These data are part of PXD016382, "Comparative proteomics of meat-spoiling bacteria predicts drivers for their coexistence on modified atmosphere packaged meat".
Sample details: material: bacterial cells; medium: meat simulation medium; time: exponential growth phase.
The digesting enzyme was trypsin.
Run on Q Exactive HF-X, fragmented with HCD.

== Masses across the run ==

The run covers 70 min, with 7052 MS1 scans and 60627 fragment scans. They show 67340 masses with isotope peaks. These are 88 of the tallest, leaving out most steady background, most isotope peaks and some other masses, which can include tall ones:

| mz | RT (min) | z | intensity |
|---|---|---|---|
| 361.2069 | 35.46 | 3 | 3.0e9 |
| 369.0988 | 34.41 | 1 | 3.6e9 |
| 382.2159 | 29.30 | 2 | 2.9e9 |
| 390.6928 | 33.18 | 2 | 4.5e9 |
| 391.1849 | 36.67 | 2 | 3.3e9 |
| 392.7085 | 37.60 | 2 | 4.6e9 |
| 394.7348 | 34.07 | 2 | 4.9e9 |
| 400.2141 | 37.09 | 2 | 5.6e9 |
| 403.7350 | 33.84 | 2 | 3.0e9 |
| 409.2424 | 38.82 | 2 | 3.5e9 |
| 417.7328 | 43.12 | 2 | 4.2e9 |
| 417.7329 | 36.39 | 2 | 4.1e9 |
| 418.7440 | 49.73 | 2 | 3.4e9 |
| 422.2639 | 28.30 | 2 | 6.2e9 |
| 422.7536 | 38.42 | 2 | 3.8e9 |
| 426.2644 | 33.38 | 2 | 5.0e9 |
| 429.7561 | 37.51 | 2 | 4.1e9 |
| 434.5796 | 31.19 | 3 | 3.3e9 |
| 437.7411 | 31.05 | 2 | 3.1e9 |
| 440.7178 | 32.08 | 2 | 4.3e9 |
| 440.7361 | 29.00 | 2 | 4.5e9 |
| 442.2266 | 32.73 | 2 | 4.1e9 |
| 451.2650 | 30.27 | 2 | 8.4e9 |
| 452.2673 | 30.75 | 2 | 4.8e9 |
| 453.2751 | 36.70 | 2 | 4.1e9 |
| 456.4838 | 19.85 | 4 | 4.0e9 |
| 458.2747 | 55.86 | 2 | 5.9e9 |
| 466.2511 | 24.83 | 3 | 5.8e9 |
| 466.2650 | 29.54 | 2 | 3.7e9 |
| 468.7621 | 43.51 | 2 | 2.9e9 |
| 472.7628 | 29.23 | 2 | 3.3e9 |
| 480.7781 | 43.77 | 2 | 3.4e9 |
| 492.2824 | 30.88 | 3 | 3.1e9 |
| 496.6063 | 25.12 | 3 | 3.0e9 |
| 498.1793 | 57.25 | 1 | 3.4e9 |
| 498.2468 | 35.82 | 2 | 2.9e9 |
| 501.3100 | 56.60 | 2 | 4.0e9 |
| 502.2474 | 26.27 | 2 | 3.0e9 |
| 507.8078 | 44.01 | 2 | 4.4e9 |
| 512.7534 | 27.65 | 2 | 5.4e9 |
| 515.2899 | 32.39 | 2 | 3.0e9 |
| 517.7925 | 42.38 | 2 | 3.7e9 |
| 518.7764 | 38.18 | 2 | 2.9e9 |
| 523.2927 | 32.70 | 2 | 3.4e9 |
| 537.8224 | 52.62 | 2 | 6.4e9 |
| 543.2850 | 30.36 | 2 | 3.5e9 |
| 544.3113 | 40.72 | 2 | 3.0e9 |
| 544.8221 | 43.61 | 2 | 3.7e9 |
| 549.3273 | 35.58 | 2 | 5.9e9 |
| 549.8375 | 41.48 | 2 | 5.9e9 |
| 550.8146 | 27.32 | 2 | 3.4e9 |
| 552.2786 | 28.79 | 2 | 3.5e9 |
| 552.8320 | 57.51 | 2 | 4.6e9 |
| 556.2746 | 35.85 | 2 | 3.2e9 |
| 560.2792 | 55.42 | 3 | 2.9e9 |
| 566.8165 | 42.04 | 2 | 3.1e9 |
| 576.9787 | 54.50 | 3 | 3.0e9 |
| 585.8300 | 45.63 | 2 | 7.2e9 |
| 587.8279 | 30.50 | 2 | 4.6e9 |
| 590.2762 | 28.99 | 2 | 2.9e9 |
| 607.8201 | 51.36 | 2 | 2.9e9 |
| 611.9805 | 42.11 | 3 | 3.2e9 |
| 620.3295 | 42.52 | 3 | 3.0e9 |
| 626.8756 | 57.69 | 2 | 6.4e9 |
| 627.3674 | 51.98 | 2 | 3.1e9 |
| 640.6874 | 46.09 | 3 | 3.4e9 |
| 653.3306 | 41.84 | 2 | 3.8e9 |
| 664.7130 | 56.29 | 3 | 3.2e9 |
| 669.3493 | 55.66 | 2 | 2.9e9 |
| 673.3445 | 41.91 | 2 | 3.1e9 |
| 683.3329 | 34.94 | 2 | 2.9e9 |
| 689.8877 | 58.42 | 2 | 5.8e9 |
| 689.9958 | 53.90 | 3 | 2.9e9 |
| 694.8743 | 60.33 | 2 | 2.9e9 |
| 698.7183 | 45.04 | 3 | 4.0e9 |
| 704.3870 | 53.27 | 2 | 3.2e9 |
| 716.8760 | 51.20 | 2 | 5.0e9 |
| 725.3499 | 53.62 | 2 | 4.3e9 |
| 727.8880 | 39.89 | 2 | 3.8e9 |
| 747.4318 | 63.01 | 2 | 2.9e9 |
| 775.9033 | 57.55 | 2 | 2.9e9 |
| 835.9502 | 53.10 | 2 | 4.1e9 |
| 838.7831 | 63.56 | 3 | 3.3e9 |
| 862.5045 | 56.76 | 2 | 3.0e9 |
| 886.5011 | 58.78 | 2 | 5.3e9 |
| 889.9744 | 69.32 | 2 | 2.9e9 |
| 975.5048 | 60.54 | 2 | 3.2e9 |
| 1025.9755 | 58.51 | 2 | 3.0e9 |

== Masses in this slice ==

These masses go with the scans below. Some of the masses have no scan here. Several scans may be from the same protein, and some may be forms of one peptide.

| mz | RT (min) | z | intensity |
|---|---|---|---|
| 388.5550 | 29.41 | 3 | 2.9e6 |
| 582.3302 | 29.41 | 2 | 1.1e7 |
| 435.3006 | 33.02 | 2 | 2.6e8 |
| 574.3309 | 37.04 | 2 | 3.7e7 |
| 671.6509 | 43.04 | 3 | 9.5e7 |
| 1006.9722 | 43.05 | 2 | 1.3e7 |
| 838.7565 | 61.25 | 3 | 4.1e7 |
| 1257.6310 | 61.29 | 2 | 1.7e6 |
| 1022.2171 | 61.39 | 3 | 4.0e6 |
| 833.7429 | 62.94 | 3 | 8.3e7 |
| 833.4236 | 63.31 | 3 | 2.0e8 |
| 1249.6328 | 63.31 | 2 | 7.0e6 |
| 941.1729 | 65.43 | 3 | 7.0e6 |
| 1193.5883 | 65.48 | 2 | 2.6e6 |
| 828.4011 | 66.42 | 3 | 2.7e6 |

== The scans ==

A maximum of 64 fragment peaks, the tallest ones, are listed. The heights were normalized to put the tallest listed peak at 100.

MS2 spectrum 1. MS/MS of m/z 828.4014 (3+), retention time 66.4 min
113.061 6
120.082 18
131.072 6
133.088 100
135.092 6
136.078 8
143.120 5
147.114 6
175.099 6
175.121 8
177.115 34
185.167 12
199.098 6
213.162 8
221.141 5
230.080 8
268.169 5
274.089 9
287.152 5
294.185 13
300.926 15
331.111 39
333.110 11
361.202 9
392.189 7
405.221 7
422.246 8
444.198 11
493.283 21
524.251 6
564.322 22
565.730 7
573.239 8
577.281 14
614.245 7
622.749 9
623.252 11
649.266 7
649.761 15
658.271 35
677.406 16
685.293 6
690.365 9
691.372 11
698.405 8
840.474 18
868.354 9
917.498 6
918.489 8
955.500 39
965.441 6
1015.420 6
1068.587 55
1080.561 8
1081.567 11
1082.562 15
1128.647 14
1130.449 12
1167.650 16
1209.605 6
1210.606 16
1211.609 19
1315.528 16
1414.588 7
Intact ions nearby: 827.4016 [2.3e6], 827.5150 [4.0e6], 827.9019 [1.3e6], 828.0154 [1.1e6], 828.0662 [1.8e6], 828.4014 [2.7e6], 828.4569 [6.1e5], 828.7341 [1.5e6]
Hits: unidentified

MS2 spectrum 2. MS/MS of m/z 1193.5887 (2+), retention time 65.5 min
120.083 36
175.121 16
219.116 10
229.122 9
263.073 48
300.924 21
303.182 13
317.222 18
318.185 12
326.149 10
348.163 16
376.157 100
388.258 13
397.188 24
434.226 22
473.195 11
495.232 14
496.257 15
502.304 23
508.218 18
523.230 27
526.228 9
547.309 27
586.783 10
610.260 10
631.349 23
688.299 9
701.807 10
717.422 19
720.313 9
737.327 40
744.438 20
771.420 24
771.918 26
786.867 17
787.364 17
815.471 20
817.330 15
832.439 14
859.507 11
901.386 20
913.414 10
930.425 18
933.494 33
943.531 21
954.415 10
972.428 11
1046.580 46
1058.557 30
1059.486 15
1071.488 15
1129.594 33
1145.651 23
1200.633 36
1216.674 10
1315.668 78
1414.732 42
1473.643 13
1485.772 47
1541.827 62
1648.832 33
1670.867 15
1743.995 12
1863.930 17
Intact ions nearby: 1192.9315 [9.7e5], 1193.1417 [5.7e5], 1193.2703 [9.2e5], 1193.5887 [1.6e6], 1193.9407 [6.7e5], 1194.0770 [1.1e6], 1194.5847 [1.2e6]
Hits:
#1 M[Oxidation]DLFSQYAVDAADQALENAGLK	0.90
From: 3-oxoacyl-[acyl-carrier-protein] synthase 2 (fabF, A0AB35FXD6)
Matched peaks: 120.083 = immonium F, 229.122 = int(DL), 263.073 = b(2), 317.222 = y(3), 348.163 = a(3), 376.157 = b(3), 388.258 = y(4), 495.232 = a(4), 502.304 = y(5), 523.230 = b(4), 610.260 = b(5), 631.349 = y(6), 720.313 = b(6)-H2O, 744.438 = y(7), 815.471 = y(8), 901.386 = b(7), 943.531 = y(9), 954.415 = b(8)-H2O, 972.428 = b(8), 1058.557 = y(10), 1071.488 = b(9), 1129.594 = y(11), 1200.633 = y(12), 1315.668 = y(13), 1414.732 = y(14), 1485.772 = y(15), 1648.832 = y(16), 1863.930 = y(18)

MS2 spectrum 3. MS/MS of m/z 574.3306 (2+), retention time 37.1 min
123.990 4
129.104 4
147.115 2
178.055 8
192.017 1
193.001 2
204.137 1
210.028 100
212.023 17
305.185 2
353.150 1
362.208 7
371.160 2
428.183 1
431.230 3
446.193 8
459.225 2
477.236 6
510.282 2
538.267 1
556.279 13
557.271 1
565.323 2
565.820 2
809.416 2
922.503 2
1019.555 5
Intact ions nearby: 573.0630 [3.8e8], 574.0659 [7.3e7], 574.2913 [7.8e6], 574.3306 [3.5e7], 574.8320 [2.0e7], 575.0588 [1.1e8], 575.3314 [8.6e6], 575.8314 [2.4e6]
Hits:
#1 KPLETMLSTK	0.90
From: VIT family protein (C122C_1393, A0A9Q3SWT4)
Matched peaks: 129.104 = y(1)-H2O, 147.115 = y(1), 510.282 = y(9)^2, 565.323 = prec-H2O^2, 565.820 = prec-NH3^2, 809.416 = y(7), 922.503 = y(8), 1019.555 = y(9)

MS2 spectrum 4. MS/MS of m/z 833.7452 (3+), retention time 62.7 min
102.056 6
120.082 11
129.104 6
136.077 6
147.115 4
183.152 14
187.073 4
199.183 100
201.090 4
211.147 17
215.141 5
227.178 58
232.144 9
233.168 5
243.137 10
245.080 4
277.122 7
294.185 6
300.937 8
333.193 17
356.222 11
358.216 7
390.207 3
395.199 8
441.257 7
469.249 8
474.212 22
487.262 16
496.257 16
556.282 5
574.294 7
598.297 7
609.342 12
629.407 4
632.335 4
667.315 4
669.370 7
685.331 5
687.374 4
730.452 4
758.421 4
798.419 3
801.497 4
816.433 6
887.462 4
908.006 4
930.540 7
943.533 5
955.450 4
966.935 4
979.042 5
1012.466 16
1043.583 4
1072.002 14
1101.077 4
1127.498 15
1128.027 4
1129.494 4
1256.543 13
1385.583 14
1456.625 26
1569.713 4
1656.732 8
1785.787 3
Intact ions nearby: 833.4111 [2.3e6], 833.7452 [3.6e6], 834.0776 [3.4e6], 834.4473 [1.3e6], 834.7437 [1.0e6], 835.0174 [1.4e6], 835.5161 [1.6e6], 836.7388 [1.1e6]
Hits: unidentified

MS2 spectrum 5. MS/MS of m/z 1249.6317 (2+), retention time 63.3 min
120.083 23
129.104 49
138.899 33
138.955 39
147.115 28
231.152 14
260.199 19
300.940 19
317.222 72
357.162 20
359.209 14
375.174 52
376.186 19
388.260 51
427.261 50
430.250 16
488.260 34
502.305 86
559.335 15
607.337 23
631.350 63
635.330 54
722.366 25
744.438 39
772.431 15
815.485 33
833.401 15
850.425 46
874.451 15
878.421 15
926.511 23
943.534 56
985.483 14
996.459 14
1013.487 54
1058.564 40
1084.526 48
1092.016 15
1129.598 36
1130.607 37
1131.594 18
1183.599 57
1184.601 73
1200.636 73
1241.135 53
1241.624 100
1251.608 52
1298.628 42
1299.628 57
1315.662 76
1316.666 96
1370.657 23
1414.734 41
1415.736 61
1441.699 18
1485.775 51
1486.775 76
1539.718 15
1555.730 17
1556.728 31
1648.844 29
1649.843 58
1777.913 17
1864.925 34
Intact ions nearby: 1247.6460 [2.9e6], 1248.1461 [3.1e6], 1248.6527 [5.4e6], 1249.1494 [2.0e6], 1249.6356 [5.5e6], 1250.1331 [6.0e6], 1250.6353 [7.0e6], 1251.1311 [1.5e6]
Compared with scan 2, the neutral mass is about 112.09 Da heavier. The peaks in common include scan 2's y(9), y(10), y(11), y(12), y(13), y(14), y(15) and y(16). Moved by the same mass: scan 2's b(4) to 635.330 (b(5) here), b(7) to 1013.487 (b(8) here), b(8) to 1084.526 (b(9) here), b(9) to 1183.599 (b(10) here).
Hits:
#1 KMDLFSQYAVDAADQALENAGLK	0.99
From: 3-oxoacyl-[acyl-carrier-protein] synthase 2 (fabF, A0AB35FXD6)
Matched peaks: 120.083 = immonium F, 129.104 = y(1)-H2O, 147.115 = y(1), 260.199 = y(2), 317.222 = y(3), 357.162 = b(3)-H2O, 375.174 = b(3), 388.260 = y(4), 488.260 = b(4), 502.305 = y(5), 607.337 = a(5), 631.350 = y(6), 635.330 = b(5), 722.366 = b(6), 744.438 = y(7), 833.401 = b(7)-NH3, 850.425 = b(7), 926.511 = y(9)-NH3, 943.534 = y(9), 996.459 = b(8)-NH3, 1013.487 = b(8), 1058.564 = y(10), 1084.526 = b(9), 1129.598 = y(11), 1130.607 = y(11) 13C, 1183.599 = b(10), 1184.601 = b(10) 13C, 1200.636 = y(12), 1298.628 = b(11), 1299.628 = b(11) 13C, 1315.662 = y(13), 1316.666 = y(13) 13C, 1414.734 = y(14), 1415.736 = y(14) 13C, 1485.775 = y(15), 1486.775 = y(15) 13C, 1555.730 = b(14), 1556.728 = b(14) 13C, 1648.844 = y(16), 1649.843 = y(16) 13C

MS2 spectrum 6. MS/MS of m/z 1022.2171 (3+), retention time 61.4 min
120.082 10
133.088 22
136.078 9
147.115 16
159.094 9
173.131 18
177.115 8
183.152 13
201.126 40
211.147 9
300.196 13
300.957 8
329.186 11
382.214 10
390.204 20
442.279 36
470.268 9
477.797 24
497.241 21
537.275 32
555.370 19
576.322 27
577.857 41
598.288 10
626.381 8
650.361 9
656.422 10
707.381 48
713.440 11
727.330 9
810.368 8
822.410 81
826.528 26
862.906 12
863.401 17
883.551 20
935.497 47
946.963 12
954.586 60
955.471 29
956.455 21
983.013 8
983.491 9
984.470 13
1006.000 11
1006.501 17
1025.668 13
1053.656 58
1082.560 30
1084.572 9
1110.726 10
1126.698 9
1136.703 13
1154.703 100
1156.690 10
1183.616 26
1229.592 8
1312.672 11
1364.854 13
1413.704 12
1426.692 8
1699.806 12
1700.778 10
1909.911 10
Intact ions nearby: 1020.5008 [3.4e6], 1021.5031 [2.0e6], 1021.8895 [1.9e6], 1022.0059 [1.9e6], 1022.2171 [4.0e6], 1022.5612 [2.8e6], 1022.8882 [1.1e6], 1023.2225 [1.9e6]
Hits:
#1 SRVVITGLGAVTPLGNDTETFLN[Deamidated]GIFNEK as its M+1 isotope	0.90
From: 3-oxoacyl-[acyl-carrier-protein] synthase 2 (fabF, A0AB35FXD6)
Matched peaks: 120.082 = immonium F, 147.115 = y(1), 173.131 = int(VT-CO), 183.152 = int(PL-CO), 201.126 = int(VT), 211.147 = int(PL), 329.186 = int(TGLG), 382.214 = int(PLGN), 390.204 = y(3), 442.279 = b(4), 477.797 = b(10)^2, 497.241 = int(PLGND), 537.275 = y(4), 555.370 = b(5), 577.857 = b(12)^2, 598.288 = int(PLGNDT), 626.381 = b(13)^2, 650.361 = y(5), 656.422 = b(6), 707.381 = y(6), 713.440 = b(7), 822.410 = y(7), 826.528 = b(8), 883.551 = b(9), 935.497 = y(8), 946.963 = y(17)-NH3^2, 954.586 = b(10), 955.471 = y(17)^2, 1006.000 = y(18)^2, 1006.501 = y(18)^2 13C, 1053.656 = b(11), 1082.560 = y(9), 1136.703 = b(12)-H2O, 1154.703 = b(12), 1183.616 = y(10), 1312.672 = y(11), 1364.854 = b(14), 1413.704 = y(12), 1699.806 = y(15)

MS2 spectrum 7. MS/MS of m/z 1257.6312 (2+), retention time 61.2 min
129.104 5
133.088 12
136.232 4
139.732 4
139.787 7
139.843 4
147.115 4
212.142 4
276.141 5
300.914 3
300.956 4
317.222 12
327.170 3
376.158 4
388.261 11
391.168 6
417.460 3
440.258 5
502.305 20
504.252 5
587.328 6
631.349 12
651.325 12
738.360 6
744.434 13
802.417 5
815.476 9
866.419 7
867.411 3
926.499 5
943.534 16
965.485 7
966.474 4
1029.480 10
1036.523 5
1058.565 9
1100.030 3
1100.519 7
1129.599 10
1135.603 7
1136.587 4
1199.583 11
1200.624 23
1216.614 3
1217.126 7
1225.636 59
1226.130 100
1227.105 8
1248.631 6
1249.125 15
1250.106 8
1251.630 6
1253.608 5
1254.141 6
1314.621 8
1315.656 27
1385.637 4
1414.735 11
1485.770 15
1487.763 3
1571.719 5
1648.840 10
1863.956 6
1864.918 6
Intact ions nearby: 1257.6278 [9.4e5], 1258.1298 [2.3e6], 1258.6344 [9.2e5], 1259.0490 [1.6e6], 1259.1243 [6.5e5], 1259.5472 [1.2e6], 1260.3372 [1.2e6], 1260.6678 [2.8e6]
Compared with scan 5, this peptide measures about 16.00 Da heavier. Recurring here: that scan's y(7), y(9), y(10), y(11), y(13), y(14), y(15) and y(16). Moved by the same mass: scan 5's b(3) to 391.168, b(4) to 504.252, b(5) to 651.325, b(6) to 738.360, b(7) to 866.419.
Hits:
#1 KM[Oxidation]DLFSQYAVDAADQALENAGLK	0.99
From: 3-oxoacyl-[acyl-carrier-protein] synthase 2 (fabF, A0AB35FXD6)
Matched peaks: 129.104 = y(1)-H2O, 147.115 = y(1), 212.142 = b(2)-CH4SO, 276.141 = b(2), 317.222 = y(3), 327.170 = b(3)-CH4SO, 376.158 = int(M[Oxidation]DL), 388.261 = y(4), 391.168 = b(3), 440.258 = b(4)-CH4SO, 502.305 = y(5), 504.252 = b(4), 587.328 = b(5)-CH4SO, 631.349 = y(6), 651.325 = b(5), 738.360 = b(6), 744.434 = y(7), 802.417 = b(7)-CH4SO, 815.476 = y(8), 866.419 = b(7), 926.499 = y(9)-NH3, 943.534 = y(9), 965.485 = b(8)-CH4SO, 1029.480 = b(8), 1036.523 = b(9)-CH4SO, 1058.565 = y(10), 1100.519 = b(9), 1129.599 = y(11), 1199.583 = b(10), 1225.636 = prec-CH4SO^2, 1226.130 = prec-CH4SO^2 13C, 1248.631 = prec-H2O^2, 1249.125 = prec-NH3^2, 1314.621 = b(11), 1315.656 = y(13), 1414.735 = y(14), 1485.770 = y(15), 1571.719 = b(14), 1648.840 = y(16)

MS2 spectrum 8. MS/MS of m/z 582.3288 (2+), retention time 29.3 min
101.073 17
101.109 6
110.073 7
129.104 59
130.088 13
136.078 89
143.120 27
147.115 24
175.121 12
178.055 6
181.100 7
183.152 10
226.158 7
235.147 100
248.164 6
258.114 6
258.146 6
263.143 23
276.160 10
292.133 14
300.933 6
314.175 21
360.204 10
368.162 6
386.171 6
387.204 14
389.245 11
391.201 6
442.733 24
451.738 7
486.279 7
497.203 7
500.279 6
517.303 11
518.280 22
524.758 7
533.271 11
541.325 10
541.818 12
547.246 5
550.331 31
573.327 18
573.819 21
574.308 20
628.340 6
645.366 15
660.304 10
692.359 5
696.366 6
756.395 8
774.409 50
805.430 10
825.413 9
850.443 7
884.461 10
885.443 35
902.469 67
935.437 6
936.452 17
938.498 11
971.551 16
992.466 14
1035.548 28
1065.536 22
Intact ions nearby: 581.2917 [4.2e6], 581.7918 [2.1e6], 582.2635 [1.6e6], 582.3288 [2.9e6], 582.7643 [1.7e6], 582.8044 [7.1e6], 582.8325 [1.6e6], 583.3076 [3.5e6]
Relative to scan 3, the neutral mass is about 16.00 Da heavier. Shared peaks include scan 3's y(1). Moved by the same mass, divided by the ion's charge: that scan's y(7) to 825.413, y(8) to 938.498, y(9) to 1035.548, y(9)^2 to 518.280.
Hits:
#1 KPLETM[Oxidation]LSTK	0.99
From: VIT family protein (C122C_1393, A0A9Q3SWT4)
Matched peaks: 101.109 = a(1), 129.104 = y(1)-H2O, 130.088 = y(1)-NH3, 147.115 = y(1), 226.158 = b(2), 248.164 = y(2), 486.279 = y(9)-CH4SO^2, 518.280 = y(9)^2, 550.331 = prec-CH4SO^2, 573.327 = prec-H2O^2, 573.819 = prec-NH3^2, 696.366 = y(6), 825.413 = y(7), 938.498 = y(8), 971.551 = y(9)-CH4SO, 1035.548 = y(9)

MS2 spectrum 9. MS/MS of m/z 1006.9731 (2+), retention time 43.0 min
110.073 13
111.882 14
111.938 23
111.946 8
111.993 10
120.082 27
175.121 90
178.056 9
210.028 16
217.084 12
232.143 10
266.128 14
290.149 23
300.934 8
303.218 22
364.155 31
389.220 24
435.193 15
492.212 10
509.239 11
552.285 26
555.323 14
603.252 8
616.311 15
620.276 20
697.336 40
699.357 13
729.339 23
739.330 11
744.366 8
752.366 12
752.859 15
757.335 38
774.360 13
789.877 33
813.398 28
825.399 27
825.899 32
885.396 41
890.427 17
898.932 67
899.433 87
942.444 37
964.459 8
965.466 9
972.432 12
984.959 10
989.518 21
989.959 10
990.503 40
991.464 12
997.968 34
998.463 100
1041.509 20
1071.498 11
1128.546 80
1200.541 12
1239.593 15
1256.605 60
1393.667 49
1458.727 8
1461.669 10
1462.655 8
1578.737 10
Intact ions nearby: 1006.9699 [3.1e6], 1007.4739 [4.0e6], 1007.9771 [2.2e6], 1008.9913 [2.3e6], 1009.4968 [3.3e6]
Hits:
#1 TDFAGQHQSVENFYVDR	0.99
From: VIT family protein (C122C_1393, A0A9Q3SWT4)
Matched peaks: 110.073 = immonium H, 120.082 = immonium F, 175.121 = y(1), 217.084 = b(2), 266.128 = int(QH), 290.149 = y(2), 364.155 = b(3), 389.220 = y(3), 435.193 = b(4), 492.212 = b(5), 552.285 = y(4), 603.252 = b(6)-NH3, 620.276 = b(6), 697.336 = y(11)^2, 699.357 = y(5), 729.339 = a(7), 739.330 = b(7)-H2O, 752.366 = y(12)-H2O^2, 752.859 = y(12)-NH3^2, 757.335 = b(7), 789.877 = y(13)^2, 813.398 = y(6), 825.399 = y(14)^2, 825.899 = y(14)^2 13C, 885.396 = b(8), 890.427 = y(15)-NH3^2, 898.932 = y(15)^2, 899.433 = y(15)^2 13C, 942.444 = y(7), 972.432 = b(9), 997.968 = prec-H2O^2, 998.463 = prec-NH3^2, 1041.509 = y(8), 1071.498 = b(10), 1128.546 = y(9), 1200.541 = b(11), 1256.605 = y(10), 1393.667 = y(11), 1461.669 = b(13), 1578.737 = y(13)

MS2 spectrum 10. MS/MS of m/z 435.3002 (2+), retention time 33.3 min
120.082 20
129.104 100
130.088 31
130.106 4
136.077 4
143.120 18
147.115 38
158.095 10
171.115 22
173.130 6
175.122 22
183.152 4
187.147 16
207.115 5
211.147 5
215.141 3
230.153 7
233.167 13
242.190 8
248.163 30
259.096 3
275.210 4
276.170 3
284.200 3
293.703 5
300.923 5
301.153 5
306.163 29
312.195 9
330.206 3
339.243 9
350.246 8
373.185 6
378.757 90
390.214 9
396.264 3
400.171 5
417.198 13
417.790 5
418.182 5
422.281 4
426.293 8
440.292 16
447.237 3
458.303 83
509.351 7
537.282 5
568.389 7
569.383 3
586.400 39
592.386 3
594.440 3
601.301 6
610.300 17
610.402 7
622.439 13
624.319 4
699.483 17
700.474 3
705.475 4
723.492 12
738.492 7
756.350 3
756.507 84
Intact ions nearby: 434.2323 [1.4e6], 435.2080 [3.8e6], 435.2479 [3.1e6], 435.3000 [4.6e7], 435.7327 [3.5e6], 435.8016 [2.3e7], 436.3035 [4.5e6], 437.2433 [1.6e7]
Hits:
#1 IGIKPITK	0.99
From: 3-oxoacyl-[acyl-carrier-protein] synthase 2 (fabF, A0AB35FXD6)
Matched peaks: 129.104 = y(1)-H2O, 130.088 = y(1)-NH3, 130.106 = y(1)-H2O 13C, 143.120 = a(2), 147.115 = y(1), 171.115 = b(2), 183.152 = int(PI-CO), 187.147 = int(IT-CO), 211.147 = int(PI), 215.141 = int(IT), 230.153 = y(2)-H2O, 242.190 = int(IK), 248.163 = y(2), 284.200 = b(3), 293.703 = y(5)^2, 312.195 = int(PIT), 339.243 = int(IKP), 350.246 = y(6)^2, 378.757 = y(7)^2, 396.264 = int(GIKP), 426.293 = prec-H2O^2, 440.292 = y(4)-H2O, 458.303 = y(4), 509.351 = b(5), 568.389 = y(5)-H2O, 586.400 = y(5), 594.440 = a(6), 622.439 = b(6), 699.483 = y(6), 705.475 = b(7)-H2O, 723.492 = b(7), 738.492 = y(7)-H2O, 756.507 = y(7)

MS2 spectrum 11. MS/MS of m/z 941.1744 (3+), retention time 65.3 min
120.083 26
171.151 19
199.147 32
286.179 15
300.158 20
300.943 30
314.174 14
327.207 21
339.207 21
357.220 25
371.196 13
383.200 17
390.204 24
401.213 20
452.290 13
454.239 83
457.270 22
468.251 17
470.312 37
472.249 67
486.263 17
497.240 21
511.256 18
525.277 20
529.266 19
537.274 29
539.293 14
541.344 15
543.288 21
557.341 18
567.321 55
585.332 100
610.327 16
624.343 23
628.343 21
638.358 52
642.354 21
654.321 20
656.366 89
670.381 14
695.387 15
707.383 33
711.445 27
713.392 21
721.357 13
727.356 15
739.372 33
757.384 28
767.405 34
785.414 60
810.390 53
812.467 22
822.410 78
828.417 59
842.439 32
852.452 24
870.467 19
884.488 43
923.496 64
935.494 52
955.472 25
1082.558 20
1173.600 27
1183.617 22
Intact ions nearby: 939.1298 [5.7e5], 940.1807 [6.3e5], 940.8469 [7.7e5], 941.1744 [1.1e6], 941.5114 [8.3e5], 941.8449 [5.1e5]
Hits:
#1 VVITGLGAVTPLGNDTETFLN[Deamidated]GIFNEK as its M+1 isotope	0.75
From: 3-oxoacyl-[acyl-carrier-protein] synthase 2 (fabF, A0AB35FXD6), if the peptide is right
Matched peaks: 120.083 = immonium F, 171.151 = a(2), 199.147 = b(2), 390.204 = y(3), 452.290 = b(5)-H2O, 468.251 = y(8)^2, 497.240 = int(PLGND), 537.274 = y(4), 707.383 = y(6), 711.445 = b(8), 822.410 = y(7), 935.494 = y(8), 955.472 = y(17)^2, 1082.558 = y(9), 1183.617 = y(10)

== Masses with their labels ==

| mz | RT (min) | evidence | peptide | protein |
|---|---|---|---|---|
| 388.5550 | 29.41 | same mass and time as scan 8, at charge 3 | KPLETM[Oxidation]LSTK | VIT family protein (A0A9Q3SWT4) |
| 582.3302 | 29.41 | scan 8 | KPLETM[Oxidation]LSTK | VIT family protein (A0A9Q3SWT4) |
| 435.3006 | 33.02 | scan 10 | IGIKPITK | fabF |
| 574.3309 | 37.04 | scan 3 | KPLETMLSTK | VIT family protein (A0A9Q3SWT4) |
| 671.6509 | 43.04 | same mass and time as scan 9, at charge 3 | TDFAGQHQSVENFYVDR | VIT family protein (A0A9Q3SWT4) |
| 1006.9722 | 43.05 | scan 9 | TDFAGQHQSVENFYVDR | VIT family protein (A0A9Q3SWT4) |
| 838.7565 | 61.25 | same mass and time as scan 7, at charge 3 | KM[Oxidation]DLFSQYAVDAADQALENAGLK | fabF |
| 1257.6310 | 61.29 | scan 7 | KM[Oxidation]DLFSQYAVDAADQALENAGLK | fabF |
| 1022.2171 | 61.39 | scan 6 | SRVVITGLGAVTPLGNDTETFLN[Deamidated]GIFNEK as its M+1 isotope | fabF |
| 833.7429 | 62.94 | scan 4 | not assigned | - |
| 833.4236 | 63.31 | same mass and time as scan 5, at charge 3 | KMDLFSQYAVDAADQALENAGLK | fabF |
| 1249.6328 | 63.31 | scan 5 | KMDLFSQYAVDAADQALENAGLK | fabF |
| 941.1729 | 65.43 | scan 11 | VVITGLGAVTPLGNDTETFLN[Deamidated]GIFNEK as its M+1 isotope (uncertain) | fabF, if the peptide is right |
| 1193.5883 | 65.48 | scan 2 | M[Oxidation]DLFSQYAVDAADQALENAGLK | fabF |
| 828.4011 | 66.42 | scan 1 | not assigned | - |

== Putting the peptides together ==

- Scans 2, 5, 6, 7 and 10: 4 peptides of 3-oxoacyl-[acyl-carrier-protein] synthase 2 (fabF, A0AB35FXD6). These scans cover residues 2-38 and 68-90 of its 420 residues. Scan 11 may belong here too.
- Scans 3, 8 and 9: 2 peptides of VIT family protein (C122C_1393, A0A9Q3SWT4). These scans cover residues 98-114 and 132-141 of its 234 residues.